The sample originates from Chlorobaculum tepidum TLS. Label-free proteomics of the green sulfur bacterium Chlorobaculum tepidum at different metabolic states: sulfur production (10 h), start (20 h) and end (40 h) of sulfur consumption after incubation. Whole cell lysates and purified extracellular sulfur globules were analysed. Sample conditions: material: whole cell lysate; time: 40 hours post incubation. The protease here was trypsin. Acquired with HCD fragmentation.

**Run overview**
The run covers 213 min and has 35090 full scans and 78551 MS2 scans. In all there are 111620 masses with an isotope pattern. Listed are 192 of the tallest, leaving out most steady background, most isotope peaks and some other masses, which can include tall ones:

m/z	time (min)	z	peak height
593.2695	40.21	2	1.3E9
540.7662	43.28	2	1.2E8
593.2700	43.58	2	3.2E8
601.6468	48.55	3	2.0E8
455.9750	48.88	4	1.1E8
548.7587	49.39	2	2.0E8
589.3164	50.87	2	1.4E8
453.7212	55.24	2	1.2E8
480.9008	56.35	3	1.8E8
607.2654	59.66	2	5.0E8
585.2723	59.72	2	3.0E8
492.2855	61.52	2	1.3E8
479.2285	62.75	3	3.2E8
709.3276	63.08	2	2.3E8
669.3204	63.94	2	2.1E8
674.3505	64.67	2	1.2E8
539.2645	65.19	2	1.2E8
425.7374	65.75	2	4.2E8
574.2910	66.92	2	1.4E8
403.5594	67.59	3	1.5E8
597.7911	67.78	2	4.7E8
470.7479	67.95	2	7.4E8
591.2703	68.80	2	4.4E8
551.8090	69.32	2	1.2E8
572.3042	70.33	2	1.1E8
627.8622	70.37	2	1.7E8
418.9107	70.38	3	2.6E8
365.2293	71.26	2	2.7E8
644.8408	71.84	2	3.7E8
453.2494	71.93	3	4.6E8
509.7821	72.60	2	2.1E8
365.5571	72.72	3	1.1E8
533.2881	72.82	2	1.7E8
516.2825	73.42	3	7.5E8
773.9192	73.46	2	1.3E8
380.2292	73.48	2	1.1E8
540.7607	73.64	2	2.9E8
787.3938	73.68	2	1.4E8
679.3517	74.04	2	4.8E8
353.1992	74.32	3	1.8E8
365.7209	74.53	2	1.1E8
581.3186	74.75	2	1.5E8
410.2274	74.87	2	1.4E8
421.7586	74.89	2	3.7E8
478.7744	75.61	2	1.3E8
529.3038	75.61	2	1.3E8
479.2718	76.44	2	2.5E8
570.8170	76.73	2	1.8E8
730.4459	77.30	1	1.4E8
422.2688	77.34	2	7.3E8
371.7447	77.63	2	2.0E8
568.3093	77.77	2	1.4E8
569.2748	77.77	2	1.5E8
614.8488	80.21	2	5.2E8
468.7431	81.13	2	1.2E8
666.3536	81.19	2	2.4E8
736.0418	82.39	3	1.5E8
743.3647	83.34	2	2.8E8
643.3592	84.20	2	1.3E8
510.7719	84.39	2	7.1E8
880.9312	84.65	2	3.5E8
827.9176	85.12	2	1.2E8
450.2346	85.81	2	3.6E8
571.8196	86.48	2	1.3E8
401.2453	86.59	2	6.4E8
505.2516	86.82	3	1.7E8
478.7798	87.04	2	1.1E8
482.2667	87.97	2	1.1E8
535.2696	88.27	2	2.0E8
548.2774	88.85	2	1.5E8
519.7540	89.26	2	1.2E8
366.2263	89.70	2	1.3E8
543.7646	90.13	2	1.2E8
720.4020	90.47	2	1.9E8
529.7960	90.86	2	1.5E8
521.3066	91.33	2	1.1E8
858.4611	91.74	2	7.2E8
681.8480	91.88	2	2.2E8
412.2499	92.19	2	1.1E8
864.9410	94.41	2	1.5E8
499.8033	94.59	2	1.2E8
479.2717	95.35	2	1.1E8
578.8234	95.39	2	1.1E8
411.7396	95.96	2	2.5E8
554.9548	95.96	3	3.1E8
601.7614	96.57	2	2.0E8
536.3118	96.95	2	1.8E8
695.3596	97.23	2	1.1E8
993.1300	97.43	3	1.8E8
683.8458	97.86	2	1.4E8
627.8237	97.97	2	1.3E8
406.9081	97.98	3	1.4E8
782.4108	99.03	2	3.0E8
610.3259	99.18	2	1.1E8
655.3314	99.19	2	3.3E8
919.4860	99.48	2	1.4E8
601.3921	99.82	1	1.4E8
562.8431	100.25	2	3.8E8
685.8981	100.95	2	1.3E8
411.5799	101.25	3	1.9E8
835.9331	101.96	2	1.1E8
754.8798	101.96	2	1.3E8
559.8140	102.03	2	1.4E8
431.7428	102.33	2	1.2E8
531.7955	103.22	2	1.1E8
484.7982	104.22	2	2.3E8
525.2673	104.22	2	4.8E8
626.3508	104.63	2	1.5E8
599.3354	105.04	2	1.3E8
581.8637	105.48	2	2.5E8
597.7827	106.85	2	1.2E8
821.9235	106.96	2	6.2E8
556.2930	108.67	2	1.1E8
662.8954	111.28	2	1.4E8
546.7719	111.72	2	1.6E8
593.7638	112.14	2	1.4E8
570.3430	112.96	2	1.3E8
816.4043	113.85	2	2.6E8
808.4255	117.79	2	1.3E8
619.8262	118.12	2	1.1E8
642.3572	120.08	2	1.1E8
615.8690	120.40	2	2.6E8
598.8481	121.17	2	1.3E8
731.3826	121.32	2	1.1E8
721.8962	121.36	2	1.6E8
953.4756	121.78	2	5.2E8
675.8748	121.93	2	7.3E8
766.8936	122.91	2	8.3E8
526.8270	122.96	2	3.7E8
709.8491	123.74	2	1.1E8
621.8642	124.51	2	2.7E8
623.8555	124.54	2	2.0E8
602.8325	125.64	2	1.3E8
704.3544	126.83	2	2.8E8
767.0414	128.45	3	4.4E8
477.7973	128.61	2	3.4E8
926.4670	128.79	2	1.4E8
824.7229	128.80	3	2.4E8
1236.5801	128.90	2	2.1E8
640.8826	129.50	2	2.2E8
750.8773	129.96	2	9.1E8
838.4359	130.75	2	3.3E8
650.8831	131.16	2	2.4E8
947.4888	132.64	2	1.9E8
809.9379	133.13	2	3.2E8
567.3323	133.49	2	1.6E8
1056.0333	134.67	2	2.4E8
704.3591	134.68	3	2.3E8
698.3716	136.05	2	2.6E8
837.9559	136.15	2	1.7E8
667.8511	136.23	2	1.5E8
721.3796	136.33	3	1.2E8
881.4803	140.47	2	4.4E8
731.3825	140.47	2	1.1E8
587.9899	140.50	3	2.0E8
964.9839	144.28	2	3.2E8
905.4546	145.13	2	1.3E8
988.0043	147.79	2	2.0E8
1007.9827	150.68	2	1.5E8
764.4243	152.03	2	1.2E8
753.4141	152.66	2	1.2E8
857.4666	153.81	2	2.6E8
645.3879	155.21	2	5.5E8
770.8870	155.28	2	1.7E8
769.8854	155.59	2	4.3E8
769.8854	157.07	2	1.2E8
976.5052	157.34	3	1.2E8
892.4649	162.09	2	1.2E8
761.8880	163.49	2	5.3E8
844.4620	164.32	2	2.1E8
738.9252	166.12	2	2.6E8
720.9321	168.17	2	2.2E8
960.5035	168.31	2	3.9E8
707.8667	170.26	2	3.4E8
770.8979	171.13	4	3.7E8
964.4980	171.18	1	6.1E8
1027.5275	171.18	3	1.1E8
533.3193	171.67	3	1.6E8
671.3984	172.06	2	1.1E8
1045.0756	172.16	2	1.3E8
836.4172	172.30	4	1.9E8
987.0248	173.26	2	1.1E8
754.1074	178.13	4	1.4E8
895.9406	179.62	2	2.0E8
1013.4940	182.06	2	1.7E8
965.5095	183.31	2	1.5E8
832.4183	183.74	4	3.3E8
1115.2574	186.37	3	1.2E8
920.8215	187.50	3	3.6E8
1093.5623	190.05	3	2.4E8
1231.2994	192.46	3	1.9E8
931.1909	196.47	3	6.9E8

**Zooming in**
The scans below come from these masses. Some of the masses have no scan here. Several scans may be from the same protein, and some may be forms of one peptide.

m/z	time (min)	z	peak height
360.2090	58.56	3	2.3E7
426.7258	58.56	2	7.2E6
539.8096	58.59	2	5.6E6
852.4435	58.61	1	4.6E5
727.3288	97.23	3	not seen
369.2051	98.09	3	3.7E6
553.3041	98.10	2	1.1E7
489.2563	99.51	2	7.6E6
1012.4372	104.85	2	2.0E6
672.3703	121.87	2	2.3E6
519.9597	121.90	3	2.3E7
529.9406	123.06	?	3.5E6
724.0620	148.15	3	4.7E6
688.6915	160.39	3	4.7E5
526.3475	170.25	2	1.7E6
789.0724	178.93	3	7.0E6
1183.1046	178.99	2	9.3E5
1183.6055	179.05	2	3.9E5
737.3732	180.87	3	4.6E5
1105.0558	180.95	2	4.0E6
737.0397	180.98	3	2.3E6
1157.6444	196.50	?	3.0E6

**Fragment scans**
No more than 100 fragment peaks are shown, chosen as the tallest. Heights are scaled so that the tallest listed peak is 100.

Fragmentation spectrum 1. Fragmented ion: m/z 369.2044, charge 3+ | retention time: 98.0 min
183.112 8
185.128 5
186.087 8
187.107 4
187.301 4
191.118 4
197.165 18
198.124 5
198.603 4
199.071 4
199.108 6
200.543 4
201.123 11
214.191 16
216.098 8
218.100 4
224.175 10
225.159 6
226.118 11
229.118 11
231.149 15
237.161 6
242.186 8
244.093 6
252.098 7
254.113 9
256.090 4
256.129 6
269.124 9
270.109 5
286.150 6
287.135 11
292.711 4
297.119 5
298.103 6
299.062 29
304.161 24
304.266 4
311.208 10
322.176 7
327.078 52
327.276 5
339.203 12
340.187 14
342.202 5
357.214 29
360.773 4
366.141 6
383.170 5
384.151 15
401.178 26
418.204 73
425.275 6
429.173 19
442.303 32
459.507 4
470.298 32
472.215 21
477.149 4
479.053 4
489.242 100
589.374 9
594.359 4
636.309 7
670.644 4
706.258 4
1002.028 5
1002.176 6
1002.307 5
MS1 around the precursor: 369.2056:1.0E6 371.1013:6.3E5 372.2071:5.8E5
Fragment assignments: 304.161 is y2+, 418.204 is y3+, 489.242 is y4+, 636.309 is y5+, 242.186 is b2+, 357.214 is b3+, 470.298 is b4+, 286.150 is y2-H2O+, 287.135 is y2-NH3+, 401.178 is y3-NH3+, 472.215 is y4-NH3+, 224.175 is b2-H2O+, 225.159 is b2-NH3+, 339.203 is b3-H2O+, 340.187 is b3-NH3+, 214.191 is a2+, 442.303 is a4+, 186.087 is internal AN, 201.123 is internal LD-CO, 216.098 is internal NE-CO, 229.118 is internal LD, 244.093 is internal NE, 342.202 is internal LDL
Suggested sequence: KLDLFANER, 0.99

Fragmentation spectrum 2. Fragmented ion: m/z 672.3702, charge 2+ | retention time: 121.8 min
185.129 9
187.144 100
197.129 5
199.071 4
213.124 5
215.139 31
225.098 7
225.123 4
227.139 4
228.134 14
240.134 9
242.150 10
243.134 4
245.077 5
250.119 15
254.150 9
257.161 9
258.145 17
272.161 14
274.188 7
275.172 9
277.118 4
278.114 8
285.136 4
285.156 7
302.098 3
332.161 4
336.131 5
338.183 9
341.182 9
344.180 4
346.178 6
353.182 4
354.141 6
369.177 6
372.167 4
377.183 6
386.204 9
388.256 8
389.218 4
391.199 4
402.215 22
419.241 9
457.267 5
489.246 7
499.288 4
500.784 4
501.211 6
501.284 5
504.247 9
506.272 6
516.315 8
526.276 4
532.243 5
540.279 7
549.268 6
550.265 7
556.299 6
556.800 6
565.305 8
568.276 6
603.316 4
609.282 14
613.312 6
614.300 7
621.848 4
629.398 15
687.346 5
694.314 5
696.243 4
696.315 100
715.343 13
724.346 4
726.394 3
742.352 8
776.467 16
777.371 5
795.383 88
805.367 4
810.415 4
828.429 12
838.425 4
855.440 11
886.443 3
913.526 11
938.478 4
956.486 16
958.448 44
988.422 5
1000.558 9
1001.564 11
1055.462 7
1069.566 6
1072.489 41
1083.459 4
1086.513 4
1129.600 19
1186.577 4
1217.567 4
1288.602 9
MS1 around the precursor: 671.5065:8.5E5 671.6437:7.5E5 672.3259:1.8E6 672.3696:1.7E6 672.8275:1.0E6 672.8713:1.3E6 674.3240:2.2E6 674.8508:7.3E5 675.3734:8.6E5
Fragment assignments: 275.172 is y2+, 388.256 is y3+, 516.315 is y4+, 629.398 is y5+, 776.467 is y6+, 913.526 is y7+, 457.267 is y7++, 1000.558 is y8+, 500.784 is y8++, 1129.600 is y9+, 565.305 is y9++, 621.848 is y10++, 215.139 is b2+, 344.180 is b3+, 568.276 is b5+, 715.343 is b6+, 828.429 is b7+, 956.486 is b8+, 1069.566 is b9+, 257.161 is y2-H2O+, 258.145 is y2-NH3+, 499.288 is y4-NH3+, 556.299 is y9-H2O++, 197.129 is b2-H2O+, 550.265 is b5-H2O+, 810.415 is b7-H2O+, 938.478 is b8-H2O+, 187.144 is a2+, 540.279 is a5+, 687.346 is a6+, 336.131 is internal ESH-H2O, 354.141 is internal ESH, 372.167 is internal SHF, 389.218 is internal FLQ, 501.211 is internal ESHF, 526.276 is internal HFLQ, 501.284 is y8++ isotope, 556.800 is y9-H2O++ isotope, 1001.564 is y8+ isotope
Suggested sequence: TIESHFLQLQK, 0.99

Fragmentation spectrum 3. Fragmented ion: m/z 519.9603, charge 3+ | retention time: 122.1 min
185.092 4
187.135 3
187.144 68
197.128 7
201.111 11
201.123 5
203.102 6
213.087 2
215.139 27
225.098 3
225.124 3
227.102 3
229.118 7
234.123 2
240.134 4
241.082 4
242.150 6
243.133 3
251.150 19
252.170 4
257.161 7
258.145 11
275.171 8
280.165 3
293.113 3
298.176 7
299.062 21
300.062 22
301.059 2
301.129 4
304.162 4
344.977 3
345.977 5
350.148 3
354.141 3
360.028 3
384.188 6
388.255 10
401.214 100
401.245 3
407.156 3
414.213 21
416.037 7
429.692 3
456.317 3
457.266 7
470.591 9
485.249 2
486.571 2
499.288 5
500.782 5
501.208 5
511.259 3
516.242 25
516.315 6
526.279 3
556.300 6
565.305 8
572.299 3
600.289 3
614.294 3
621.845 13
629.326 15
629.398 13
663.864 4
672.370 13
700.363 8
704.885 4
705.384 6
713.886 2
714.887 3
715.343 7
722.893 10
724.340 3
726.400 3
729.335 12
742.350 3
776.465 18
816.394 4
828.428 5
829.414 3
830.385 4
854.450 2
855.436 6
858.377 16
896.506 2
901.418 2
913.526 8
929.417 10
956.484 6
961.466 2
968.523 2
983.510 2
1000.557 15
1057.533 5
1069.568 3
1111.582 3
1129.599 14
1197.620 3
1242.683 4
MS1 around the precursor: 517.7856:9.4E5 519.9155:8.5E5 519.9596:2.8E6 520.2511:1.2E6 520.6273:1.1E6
Compared with scan 2, this peptide measures about 214.13 Da heavier. The two peak together, so the shorter may have broken off the longer in the ion source. Recurring here: that scan's y6+, y7+, y7++, y8+, y8++, y9+, y9++ and y10++.
Fragment assignments: 275.171 is y2+, 388.255 is y3+, 516.315 is y4+, 629.398 is y5+, 776.465 is y6+, 913.526 is y7+, 457.266 is y7++, 1000.557 is y8+, 500.782 is y8++, 1129.599 is y9+, 565.305 is y9++, 1242.683 is y10+, 621.845 is y10++, 672.370 is y11++, 722.893 is y12++, 215.139 is b2+, 257.161 is y2-H2O+, 258.145 is y2-NH3+, 499.288 is y4-NH3+, 896.506 is y7-NH3+, 1111.582 is y9-H2O+, 556.300 is y9-H2O++, 713.886 is y12-H2O++, 197.128 is b2-H2O+, 298.176 is b3-H2O+, 187.144 is a2+, 354.141 is internal ESH, 485.249 is internal SHFL, 501.208 is internal ESHF, 526.279 is internal HFLQ
Suggested sequence: LTTIESHFLQLQK, 0.99

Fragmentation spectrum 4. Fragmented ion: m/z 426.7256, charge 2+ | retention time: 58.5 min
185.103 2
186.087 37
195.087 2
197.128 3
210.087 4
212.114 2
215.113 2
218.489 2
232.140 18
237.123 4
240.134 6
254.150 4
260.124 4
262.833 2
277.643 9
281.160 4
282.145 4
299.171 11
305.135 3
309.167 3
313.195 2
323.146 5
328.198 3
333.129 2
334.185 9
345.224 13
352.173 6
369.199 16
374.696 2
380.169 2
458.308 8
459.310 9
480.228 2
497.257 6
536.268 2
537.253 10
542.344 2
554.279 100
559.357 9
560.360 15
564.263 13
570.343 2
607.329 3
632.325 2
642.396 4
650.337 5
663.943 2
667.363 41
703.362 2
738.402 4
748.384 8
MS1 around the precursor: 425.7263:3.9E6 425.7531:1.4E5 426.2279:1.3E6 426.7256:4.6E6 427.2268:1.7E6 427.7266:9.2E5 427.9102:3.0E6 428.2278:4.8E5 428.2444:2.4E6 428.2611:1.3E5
Fragment assignments: 232.140 is y2+, 369.199 is y3+, 497.257 is y4+, 554.279 is y5+, 277.643 is y5++, 667.363 is y6+, 334.185 is y6++, 738.402 is y7+, 186.087 is b2+, 299.171 is b3+, 215.113 is y2-NH3+, 352.173 is y3-NH3+, 480.228 is y4-NH3+, 537.253 is y5-NH3+, 650.337 is y6-NH3+, 281.160 is b3-H2O+, 282.145 is b3-NH3+, 195.087 is internal HG, 323.146 is internal GQH, 380.169 is internal GQHG
Suggested sequence: NAIGQHGR, 0.99

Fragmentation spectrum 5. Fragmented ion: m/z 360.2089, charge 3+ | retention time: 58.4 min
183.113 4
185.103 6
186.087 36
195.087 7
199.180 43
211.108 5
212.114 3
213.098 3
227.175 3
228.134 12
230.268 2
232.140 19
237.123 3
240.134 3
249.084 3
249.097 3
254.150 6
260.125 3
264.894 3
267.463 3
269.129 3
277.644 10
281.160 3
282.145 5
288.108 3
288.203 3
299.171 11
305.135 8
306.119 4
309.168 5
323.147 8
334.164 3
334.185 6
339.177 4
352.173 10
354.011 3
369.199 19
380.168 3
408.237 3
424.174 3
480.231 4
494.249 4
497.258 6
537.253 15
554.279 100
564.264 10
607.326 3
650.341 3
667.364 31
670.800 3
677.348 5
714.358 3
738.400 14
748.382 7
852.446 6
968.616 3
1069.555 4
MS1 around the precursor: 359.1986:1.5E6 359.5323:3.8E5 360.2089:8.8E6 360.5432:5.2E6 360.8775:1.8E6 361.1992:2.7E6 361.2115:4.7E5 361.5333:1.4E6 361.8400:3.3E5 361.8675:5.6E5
Against scan 4, the neutral mass is about 226.17 Da heavier. The two peak together, so the shorter may have broken off the longer in the ion source. Recurring here: that scan's y2+, y3+, y4+, y5+, y5++, y6+, y6++ and y7+.
Fragment assignments: 232.140 is y2+, 369.199 is y3+, 185.103 is y3++, 497.258 is y4+, 554.279 is y5+, 277.644 is y5++, 667.364 is y6+, 334.185 is y6++, 738.400 is y7+, 852.446 is y8+, 227.175 is b2+, 352.173 is y3-NH3+, 480.231 is y4-NH3+, 537.253 is y5-NH3+, 269.129 is y5-NH3++, 650.341 is y6-NH3+, 199.180 is a2+, 186.087 is internal NA, 195.087 is internal HG, 228.134 is internal IN, 299.171 is internal INA, 323.147 is internal GQH, 380.168 is internal GQHG
Suggested sequence: LINAIGQHGR, 0.99

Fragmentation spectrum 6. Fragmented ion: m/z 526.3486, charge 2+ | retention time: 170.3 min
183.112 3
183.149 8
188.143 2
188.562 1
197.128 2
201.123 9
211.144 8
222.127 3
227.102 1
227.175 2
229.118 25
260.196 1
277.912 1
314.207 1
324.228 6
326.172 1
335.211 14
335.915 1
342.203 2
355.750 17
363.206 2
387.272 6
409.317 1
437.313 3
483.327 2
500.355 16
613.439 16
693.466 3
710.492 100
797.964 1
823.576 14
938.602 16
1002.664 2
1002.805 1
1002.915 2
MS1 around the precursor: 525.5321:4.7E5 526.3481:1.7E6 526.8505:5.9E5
Fragment assignments: 387.272 is y3+, 500.355 is y4+, 613.439 is y5+, 710.492 is y6+, 355.750 is y6++, 823.576 is y7+, 938.602 is y8+, 229.118 is b2+, 342.203 is b3+, 483.327 is y4-NH3+, 693.466 is y6-NH3+, 201.123 is a2+, 314.207 is a3+, 183.149 is internal IP-CO, 211.144 is internal IP, 227.175 is internal LL, 324.228 is internal IPL, 326.172 is internal DIP, 437.313 is internal IPLL
Suggested sequence: IDIPLLLVR, 0.99

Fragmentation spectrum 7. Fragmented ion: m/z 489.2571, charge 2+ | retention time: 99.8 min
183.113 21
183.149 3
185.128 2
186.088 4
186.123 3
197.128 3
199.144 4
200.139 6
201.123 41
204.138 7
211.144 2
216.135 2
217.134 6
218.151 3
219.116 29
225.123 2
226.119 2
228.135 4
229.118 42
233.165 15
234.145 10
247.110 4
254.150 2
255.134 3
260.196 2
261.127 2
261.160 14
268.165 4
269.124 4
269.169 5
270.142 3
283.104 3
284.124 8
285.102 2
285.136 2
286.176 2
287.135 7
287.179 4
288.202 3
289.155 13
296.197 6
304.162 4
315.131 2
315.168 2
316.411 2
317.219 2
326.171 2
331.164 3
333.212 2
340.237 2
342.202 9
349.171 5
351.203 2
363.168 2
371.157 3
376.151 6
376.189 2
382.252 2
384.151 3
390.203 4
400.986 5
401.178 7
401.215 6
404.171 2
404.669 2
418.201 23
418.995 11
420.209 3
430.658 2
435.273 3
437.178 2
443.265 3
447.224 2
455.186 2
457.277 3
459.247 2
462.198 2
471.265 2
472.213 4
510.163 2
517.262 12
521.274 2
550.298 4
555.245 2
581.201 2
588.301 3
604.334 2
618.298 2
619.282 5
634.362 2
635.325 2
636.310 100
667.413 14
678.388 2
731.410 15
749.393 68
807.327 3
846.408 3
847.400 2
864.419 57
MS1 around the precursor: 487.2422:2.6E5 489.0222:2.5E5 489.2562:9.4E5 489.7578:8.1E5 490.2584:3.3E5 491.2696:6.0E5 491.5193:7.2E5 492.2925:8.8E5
Against scan 1, the neutral mass is about 128.09 Da lighter. The peaks in common include that scan's y2+, y3+ and y5+. Moved by the same mass: that scan's b3+ to 229.118 (b2+ here), b4+ to 342.202 (b3+ here).
Fragment assignments: 304.162 is y2+, 418.201 is y3+, 636.310 is y5+, 749.393 is y6+, 864.419 is y7+, 229.118 is b2+, 342.202 is b3+, 287.135 is y2-NH3+, 401.178 is y3-NH3+, 472.213 is y4-NH3+, 618.298 is y5-H2O+, 619.282 is y5-NH3+, 846.408 is y7-H2O+, 847.400 is y7-NH3+, 471.265 is b4-H2O+, 201.123 is a2+, 186.088 is internal AN, 233.165 is internal LF-CO, 261.160 is internal LF, 315.131 is internal ANE, 376.189 is internal DLF, 447.224 is internal DLFA, 462.198 is internal FANE
Suggested sequence: LDLFANER, 0.99

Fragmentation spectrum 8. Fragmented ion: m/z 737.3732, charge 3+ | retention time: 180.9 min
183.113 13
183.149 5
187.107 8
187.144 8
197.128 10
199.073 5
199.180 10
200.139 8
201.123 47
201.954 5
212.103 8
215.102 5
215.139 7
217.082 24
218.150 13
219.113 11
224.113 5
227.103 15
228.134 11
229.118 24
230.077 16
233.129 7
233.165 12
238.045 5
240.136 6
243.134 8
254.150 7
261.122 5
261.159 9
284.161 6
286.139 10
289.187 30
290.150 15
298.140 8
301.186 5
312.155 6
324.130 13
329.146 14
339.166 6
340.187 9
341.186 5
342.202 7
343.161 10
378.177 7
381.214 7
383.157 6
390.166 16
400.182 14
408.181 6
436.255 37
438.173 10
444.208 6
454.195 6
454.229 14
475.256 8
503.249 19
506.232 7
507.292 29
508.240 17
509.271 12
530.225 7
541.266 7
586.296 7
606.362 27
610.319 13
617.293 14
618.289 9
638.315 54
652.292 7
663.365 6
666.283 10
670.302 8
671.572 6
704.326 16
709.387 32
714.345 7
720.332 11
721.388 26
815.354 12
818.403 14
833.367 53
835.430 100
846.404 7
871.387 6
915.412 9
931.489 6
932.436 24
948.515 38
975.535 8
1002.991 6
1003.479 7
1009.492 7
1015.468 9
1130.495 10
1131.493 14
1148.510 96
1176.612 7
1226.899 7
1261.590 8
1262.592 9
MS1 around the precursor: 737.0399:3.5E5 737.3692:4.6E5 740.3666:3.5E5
Fragment assignments: 218.150 is y2+, 289.187 is y3+, 436.255 is y4+, 507.292 is y5+, 254.150 is y5++, 606.362 is y6+, 721.388 is y7+, 835.430 is y8+, 948.515 is y9+, 261.122 is b2+, 390.166 is b3+, 503.249 is b4+, 617.293 is b5+, 704.326 is b6+, 833.367 is b7+, 932.436 is b8+, 1148.510 is b10+, 1261.590 is b11+, 200.139 is y2-H2O+, 201.123 is y2-NH3+, 818.403 is y8-NH3+, 931.489 is y9-NH3+, 815.354 is b7-H2O+, 915.412 is b8-NH3+, 1015.468 is b9-H2O+, 1130.495 is b10-H2O+, 1131.493 is b10-NH3+, 233.129 is a2+, 475.256 is a4+, 187.107 is internal DV-CO, 199.073 is internal SE-H2O, 215.102 is internal DV, 215.139 is internal EI-CO, 217.082 is internal SE, 219.113 is internal AF, 227.103 is internal PE, 228.134 is internal IN, 229.118 is internal EV, 230.077 is internal ND, 243.134 is internal EI, 286.139 is internal DVA, 290.150 is internal AFA, 329.146 is internal NDV, 340.187 is internal PEI, 342.202 is internal DLL, 343.161 is internal LND, 400.182 is internal NDVA, 444.208 is internal EINS, 454.229 is internal PEIN, 541.266 is internal PEINS, 670.302 is internal PEINSE, 1262.592 is b11+ isotope
Suggested sequence: YPEINSEVTDLLNDVAFAAK selected as M+1, 0.95

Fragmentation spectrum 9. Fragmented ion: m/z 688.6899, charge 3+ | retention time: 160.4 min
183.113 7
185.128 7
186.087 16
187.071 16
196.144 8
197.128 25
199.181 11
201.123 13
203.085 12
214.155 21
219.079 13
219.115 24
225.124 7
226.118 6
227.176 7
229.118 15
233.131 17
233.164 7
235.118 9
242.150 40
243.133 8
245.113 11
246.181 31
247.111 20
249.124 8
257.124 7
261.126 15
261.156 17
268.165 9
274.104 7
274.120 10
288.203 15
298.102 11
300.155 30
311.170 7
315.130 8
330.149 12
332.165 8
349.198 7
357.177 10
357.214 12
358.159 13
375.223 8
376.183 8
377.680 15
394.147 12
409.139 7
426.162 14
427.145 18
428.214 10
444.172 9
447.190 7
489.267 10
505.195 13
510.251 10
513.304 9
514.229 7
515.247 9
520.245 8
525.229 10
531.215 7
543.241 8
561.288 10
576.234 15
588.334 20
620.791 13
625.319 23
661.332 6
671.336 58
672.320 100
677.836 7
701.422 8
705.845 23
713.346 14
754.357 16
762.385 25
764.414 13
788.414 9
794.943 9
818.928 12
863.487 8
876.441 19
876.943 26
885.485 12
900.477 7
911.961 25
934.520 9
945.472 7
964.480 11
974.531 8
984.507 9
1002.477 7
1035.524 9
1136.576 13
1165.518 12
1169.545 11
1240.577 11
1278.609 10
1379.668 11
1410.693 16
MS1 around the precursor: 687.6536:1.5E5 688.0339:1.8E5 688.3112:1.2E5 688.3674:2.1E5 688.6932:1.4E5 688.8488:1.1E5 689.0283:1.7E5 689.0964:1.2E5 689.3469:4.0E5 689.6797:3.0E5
Fragment assignments: none made
Suggested sequence: no peptide assigned

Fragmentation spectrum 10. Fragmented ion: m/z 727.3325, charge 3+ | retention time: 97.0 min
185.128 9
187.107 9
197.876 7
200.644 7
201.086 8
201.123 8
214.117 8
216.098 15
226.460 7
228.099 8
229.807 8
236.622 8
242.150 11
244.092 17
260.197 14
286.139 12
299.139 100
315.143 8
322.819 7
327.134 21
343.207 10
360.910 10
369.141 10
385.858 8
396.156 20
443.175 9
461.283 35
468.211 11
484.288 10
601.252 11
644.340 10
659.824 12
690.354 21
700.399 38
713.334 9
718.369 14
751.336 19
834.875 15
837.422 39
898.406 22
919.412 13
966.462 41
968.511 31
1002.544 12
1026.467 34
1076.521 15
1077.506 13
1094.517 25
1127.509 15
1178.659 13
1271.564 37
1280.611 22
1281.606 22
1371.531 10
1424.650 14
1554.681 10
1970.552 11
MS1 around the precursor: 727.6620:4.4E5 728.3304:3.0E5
Fragment assignments: 461.283 is y4+, 690.354 is y6+, 837.422 is y7+, 966.462 is y8+, 1094.517 is y9+, 1280.611 is y10+, 1424.650 is y12+, 327.134 is b2+, 1076.521 is y9-H2O+, 1077.506 is y9-NH3+, 396.156 is b3-H2O+, 299.139 is a2+, 1281.606 is y10+ isotope
Suggested sequence: YYSVNEGSWQEFNDGTKR, 0.90

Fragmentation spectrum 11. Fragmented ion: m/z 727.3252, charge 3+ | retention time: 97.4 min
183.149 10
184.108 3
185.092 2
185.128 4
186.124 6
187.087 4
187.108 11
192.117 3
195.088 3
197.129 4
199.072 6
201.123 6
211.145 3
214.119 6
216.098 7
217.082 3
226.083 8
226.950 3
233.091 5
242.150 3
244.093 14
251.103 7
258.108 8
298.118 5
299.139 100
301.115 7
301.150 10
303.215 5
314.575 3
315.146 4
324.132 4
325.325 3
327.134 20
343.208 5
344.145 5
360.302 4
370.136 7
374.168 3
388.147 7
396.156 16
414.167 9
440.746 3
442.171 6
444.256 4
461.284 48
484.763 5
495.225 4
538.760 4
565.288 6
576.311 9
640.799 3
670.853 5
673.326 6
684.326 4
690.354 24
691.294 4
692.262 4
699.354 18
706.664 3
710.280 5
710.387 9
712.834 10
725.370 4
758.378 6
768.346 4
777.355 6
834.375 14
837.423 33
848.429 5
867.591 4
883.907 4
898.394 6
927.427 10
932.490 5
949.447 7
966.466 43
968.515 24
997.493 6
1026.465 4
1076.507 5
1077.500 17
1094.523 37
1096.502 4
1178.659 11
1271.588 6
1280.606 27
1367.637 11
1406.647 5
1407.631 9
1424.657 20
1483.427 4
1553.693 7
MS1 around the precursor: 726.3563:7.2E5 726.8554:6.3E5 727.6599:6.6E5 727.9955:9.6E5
Same precursor as scan 10 and at about the same time. Recurring here: that scan's b2+, y4+, y6+, y7+, y8+, y9+, y10+ and y12+.
Fragment assignments: 303.215 is y2+, 461.284 is y4+, 576.311 is y5+, 690.354 is y6+, 837.423 is y7+, 966.466 is y8+, 1094.523 is y9+, 1280.606 is y10+, 1367.637 is y11+, 684.326 is y11++, 1424.657 is y12+, 712.834 is y12++, 1553.693 is y13+, 777.355 is y13++, 834.375 is y14++, 883.907 is y15++, 927.427 is y16++, 327.134 is b2+, 414.167 is b3+, 444.256 is y4-NH3+, 673.326 is y6-NH3+, 949.447 is y8-NH3+, 1076.507 is y9-H2O+, 1077.500 is y9-NH3+, 538.760 is y9-H2O++, 1406.647 is y12-H2O+, 1407.631 is y12-NH3+, 768.346 is y13-H2O++, 396.156 is b3-H2O+, 495.225 is b4-H2O+, 299.139 is a2+, 186.124 is internal VN-CO, 187.108 is internal SV, 214.119 is internal VN, 216.098 is internal NE-CO, 226.083 is internal NE-H2O, 233.091 is internal YS-H2O, 244.093 is internal NE, 251.103 is internal YS, 258.108 is internal QE, 301.115 is internal NEG, 301.150 is internal SVN, 315.146 is internal WQ, 388.147 is internal NEGS
Suggested sequence: YYSVNEGSWQEFNDGTKR, 0.99

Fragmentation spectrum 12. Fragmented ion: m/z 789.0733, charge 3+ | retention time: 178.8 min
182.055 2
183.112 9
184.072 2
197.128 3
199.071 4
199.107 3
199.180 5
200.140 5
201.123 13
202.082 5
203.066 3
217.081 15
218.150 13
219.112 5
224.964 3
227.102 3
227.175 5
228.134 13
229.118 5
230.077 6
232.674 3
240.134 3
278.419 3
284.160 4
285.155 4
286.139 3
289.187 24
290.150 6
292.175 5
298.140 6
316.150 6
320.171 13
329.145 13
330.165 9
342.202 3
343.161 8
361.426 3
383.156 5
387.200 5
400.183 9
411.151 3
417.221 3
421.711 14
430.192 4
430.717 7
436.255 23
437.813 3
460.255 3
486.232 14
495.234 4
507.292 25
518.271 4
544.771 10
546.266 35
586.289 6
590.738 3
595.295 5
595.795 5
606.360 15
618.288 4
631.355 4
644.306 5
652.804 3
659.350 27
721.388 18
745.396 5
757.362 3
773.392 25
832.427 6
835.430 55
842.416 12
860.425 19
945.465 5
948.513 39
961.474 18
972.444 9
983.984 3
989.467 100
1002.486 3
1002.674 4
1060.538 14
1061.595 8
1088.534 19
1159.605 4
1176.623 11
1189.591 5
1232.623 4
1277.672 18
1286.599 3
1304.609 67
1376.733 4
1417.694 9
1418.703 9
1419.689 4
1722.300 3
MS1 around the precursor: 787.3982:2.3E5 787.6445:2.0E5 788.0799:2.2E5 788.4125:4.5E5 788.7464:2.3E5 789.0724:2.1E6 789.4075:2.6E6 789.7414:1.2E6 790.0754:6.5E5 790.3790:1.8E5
Fragment assignments: 218.150 is y2+, 289.187 is y3+, 436.255 is y4+, 507.292 is y5+, 606.360 is y6+, 721.388 is y7+, 835.430 is y8+, 948.513 is y9+, 1061.595 is y10+, 1176.623 is y11+, 1277.672 is y12+, 1376.733 is y13+, 320.171 is b2+, 417.221 is b3+, 546.266 is b4+, 659.350 is b5+, 773.392 is b6+, 387.200 is b6++, 860.425 is b7+, 430.717 is b7++, 989.467 is b8+, 495.234 is b8++, 1088.534 is b9+, 544.771 is b9++, 1189.591 is b10+, 595.295 is b10++, 1304.609 is b11+, 652.804 is b11++, 1417.694 is b12+, 200.140 is y2-H2O+, 201.123 is y2-NH3+, 1159.605 is y11-NH3+, 842.416 is b7-H2O+, 421.711 is b7-H2O++, 972.444 is b8-NH3+, 486.232 is b8-H2O++, 586.289 is b10-H2O++, 1286.599 is b11-H2O+, 292.175 is a2+, 518.271 is a4+, 631.355 is a5+, 745.396 is a6+, 832.427 is a7+, 961.474 is a8+, 1060.538 is a9+, 184.072 is internal NS-H2O, 199.071 is internal SE-H2O, 199.107 is internal PE-CO, 199.180 is internal LL-CO, 202.082 is internal NS, 217.081 is internal SE, 219.112 is internal AF, 227.102 is internal PE, 227.175 is internal LL, 228.134 is internal IN, 229.118 is internal EV, 230.077 is internal ND, 286.139 is internal DVA, 290.150 is internal AFA, 298.140 is internal SEV-H2O, 316.150 is internal SEV, 329.145 is internal NDV, 330.165 is internal EVT, 342.202 is internal DLL, 343.161 is internal LND, 400.183 is internal NDVA, 430.192 is internal NSEV, 595.795 is b10++ isotope, 1418.703 is b12+ isotope
Suggested sequence: RYPEINSEVTDLLNDVAFAAK, 0.99

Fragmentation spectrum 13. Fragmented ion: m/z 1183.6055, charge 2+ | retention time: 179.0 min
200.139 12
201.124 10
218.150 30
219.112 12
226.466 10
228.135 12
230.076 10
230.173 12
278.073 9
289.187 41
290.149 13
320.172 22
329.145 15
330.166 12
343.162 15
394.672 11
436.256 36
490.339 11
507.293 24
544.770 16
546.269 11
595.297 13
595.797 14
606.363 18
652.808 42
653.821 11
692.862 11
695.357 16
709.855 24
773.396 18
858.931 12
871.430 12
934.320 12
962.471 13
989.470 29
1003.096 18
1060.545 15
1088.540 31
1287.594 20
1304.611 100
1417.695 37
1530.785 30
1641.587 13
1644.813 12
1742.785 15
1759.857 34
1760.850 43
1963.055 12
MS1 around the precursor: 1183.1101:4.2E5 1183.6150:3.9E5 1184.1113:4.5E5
Fragment assignments: 218.150 is y2+, 289.187 is y3+, 436.256 is y4+, 507.293 is y5+, 606.363 is y6+, 320.172 is b2+, 546.269 is b4+, 773.396 is b6+, 989.470 is b8+, 1088.540 is b9+, 595.297 is b10++, 1304.611 is b11+, 652.808 is b11++, 1417.695 is b12+, 1530.785 is b13+, 1644.813 is b14+, 1759.857 is b15+, 200.139 is y2-H2O+, 201.124 is y2-NH3+, 1287.594 is b11-NH3+, 871.430 is b15-H2O++, 1060.545 is a9+, 219.112 is internal AF, 228.135 is internal IN, 230.076 is internal ND, 290.149 is internal AFA, 329.145 is internal NDV, 330.166 is internal EVT, 343.162 is internal LND, 595.797 is b10++ isotope, 1760.850 is b15+ isotope
Suggested sequence: RYPEINSEVTDLLNDVAFAAK selected as M+1, 0.99

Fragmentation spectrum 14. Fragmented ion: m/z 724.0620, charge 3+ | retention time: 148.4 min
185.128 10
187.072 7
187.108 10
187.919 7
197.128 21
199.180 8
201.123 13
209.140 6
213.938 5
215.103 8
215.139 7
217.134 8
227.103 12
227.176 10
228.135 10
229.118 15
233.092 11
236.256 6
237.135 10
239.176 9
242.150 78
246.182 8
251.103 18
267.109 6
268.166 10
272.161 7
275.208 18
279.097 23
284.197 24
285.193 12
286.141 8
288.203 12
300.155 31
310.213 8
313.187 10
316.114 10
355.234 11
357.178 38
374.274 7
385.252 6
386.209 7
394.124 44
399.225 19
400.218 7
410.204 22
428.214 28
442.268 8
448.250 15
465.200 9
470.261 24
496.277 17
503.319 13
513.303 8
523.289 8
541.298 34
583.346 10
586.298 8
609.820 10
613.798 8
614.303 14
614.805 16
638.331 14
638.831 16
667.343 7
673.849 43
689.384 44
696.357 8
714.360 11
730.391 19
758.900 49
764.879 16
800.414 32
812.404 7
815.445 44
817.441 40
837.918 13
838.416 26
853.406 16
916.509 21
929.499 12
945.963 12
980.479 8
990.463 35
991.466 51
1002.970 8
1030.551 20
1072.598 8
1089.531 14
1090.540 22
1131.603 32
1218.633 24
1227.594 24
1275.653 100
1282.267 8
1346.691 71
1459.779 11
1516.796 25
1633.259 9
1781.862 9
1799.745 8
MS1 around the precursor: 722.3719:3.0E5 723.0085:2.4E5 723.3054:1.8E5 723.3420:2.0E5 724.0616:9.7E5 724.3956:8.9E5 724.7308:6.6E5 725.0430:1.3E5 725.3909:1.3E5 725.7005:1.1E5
Fragment assignments: 275.208 is y2+, 374.274 is y3+, 503.319 is y4+, 689.384 is y6+, 817.441 is y7+, 916.509 is y8+, 1030.551 is y9+, 1131.603 is y10+, 1218.633 is y11+, 609.820 is y11++, 1275.653 is y12+, 638.331 is y12++, 1346.691 is y13+, 673.849 is y13++, 1459.779 is y14+, 730.391 is y14++, 1516.796 is y15+, 758.900 is y15++, 815.445 is y16++, 929.499 is y18++, 242.150 is b3+, 313.187 is b4+, 428.214 is b5+, 541.298 is b6+, 800.414 is y7-NH3+, 400.218 is y7-H2O++, 410.204 is b5-H2O+, 523.289 is b6-H2O+, 285.193 is a4+, 513.303 is a6+, 185.128 is internal LA, 187.072 is internal AD, 199.180 is internal IL-CO, 201.123 is internal DI-CO, 227.176 is internal IL, 228.135 is internal VQ, 229.118 is internal DI, 284.197 is internal ILG, 300.155 is internal LAD, 316.114 is internal GEE, 355.234 is internal LGLA, 357.178 is internal GLAD, 399.225 is internal DILG, 638.831 is y12++ isotope
Suggested sequence: AGLADILGLAGSTNVQGEEVKK, 0.99

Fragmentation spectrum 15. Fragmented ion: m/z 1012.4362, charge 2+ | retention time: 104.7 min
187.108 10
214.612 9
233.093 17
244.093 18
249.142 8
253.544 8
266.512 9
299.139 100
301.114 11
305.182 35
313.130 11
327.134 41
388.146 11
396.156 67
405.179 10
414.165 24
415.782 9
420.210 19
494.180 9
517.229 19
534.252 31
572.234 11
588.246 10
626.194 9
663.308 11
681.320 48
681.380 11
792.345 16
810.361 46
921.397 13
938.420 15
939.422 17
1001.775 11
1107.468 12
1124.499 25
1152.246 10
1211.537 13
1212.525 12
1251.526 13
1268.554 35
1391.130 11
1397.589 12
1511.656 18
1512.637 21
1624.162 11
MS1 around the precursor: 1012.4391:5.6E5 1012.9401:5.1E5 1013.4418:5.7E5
Against scan 11, the neutral mass is about 156.10 Da lighter. The peaks in common include that scan's b2+ and b3+. Moved by the same mass: scan 11's y4+ to 305.182 (y3+ here), y5+ to 420.210 (y4+ here), y6+ to 534.252 (y5+ here), y7+ to 681.320 (y6+ here), y8+ to 810.361 (y7+ here).
Fragment assignments: 305.182 is y3+, 420.210 is y4+, 534.252 is y5+, 681.320 is y6+, 810.361 is y7+, 938.420 is y8+, 1124.499 is y9+, 1211.537 is y10+, 1268.554 is y11+, 1397.589 is y12+, 1511.656 is y13+, 327.134 is b2+, 414.165 is b3+, 517.229 is y5-NH3+, 663.308 is y6-H2O+, 792.345 is y7-H2O+, 921.397 is y8-NH3+, 1107.468 is y9-NH3+, 1251.526 is y11-NH3+, 396.156 is b3-H2O+, 299.139 is a2+, 187.108 is internal SV, 244.093 is internal NE, 301.114 is internal NEG, 388.146 is internal NEGS, 405.179 is internal QEF, 939.422 is y8+ isotope
Suggested sequence: YYSVNEGSWQEFNDGTK, 0.99

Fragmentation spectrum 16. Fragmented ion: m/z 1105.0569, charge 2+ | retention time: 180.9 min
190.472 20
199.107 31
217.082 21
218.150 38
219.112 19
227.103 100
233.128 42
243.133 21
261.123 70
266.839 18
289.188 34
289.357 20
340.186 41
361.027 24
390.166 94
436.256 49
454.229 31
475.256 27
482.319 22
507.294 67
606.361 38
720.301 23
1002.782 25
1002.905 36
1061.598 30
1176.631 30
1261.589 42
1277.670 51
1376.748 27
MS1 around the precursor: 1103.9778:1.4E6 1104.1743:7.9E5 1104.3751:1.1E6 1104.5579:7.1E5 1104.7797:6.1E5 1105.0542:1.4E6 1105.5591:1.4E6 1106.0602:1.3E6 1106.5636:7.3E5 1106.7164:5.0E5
Relative to scan 12, the neutral mass is about 156.10 Da lighter. The peaks in common include scan 12's y3+, y4+, y5+, y6+, y10+, y11+, y12+ and y13+. Shifted by that mass: scan 12's b3+ to 261.123 (b2+ here), b4+ to 390.166 (b3+ here), b12+ to 1261.589 (b11+ here).
Fragment assignments: 218.150 is y2+, 289.188 is y3+, 436.256 is y4+, 507.294 is y5+, 606.361 is y6+, 1061.598 is y10+, 1176.631 is y11+, 1277.670 is y12+, 1376.748 is y13+, 261.123 is b2+, 390.166 is b3+, 1261.589 is b11+, 233.128 is a2+, 199.107 is internal PE-CO, 217.082 is internal SE, 219.112 is internal AF, 227.103 is internal PE, 243.133 is internal EI, 340.186 is internal PEI, 454.229 is internal PEIN
Suggested sequence: YPEINSEVTDLLNDVAFAAK, 0.99

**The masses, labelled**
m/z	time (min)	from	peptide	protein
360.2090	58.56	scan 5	LINAIGQHGR	fbp
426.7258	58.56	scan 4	NAIGQHGR	fbp
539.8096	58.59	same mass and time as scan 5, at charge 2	LINAIGQHGR	fbp
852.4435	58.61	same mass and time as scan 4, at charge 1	NAIGQHGR	fbp
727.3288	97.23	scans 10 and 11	YYSVNEGSWQEFNDGTKR	fbp
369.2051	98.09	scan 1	KLDLFANER	fbp
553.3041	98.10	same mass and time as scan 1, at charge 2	KLDLFANER	fbp
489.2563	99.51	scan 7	LDLFANER	fbp
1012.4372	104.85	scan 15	YYSVNEGSWQEFNDGTK	fbp
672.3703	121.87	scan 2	TIESHFLQLQK	fbp
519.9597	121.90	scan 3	LTTIESHFLQLQK	fbp
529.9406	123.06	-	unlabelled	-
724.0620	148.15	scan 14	AGLADILGLAGSTNVQGEEVKK	fbp
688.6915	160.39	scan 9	unlabelled	-
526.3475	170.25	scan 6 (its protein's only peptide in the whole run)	IDIPLLLVR	Universal stress protein family (Q8KDN4) (rests on one peptide)
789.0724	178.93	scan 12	RYPEINSEVTDLLNDVAFAAK	fbp
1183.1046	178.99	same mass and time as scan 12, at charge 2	RYPEINSEVTDLLNDVAFAAK	fbp
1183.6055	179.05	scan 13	RYPEINSEVTDLLNDVAFAAK selected as M+1	fbp
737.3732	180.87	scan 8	YPEINSEVTDLLNDVAFAAK selected as M+1	fbp
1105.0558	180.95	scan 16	YPEINSEVTDLLNDVAFAAK	fbp
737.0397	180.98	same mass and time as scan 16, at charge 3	YPEINSEVTDLLNDVAFAAK	fbp
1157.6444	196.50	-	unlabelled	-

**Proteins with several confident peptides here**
- Scans 1, 2, 3, 4, 5, 7, 8, 10, 11, 12, 13, 14, 15 and 16: 11 peptides of Fructose-1,6-bisphosphatase class 1 (fbp, Q8KFG8). These scans cover residues 4-37, 46-85 and 205-222 of its 333 residues.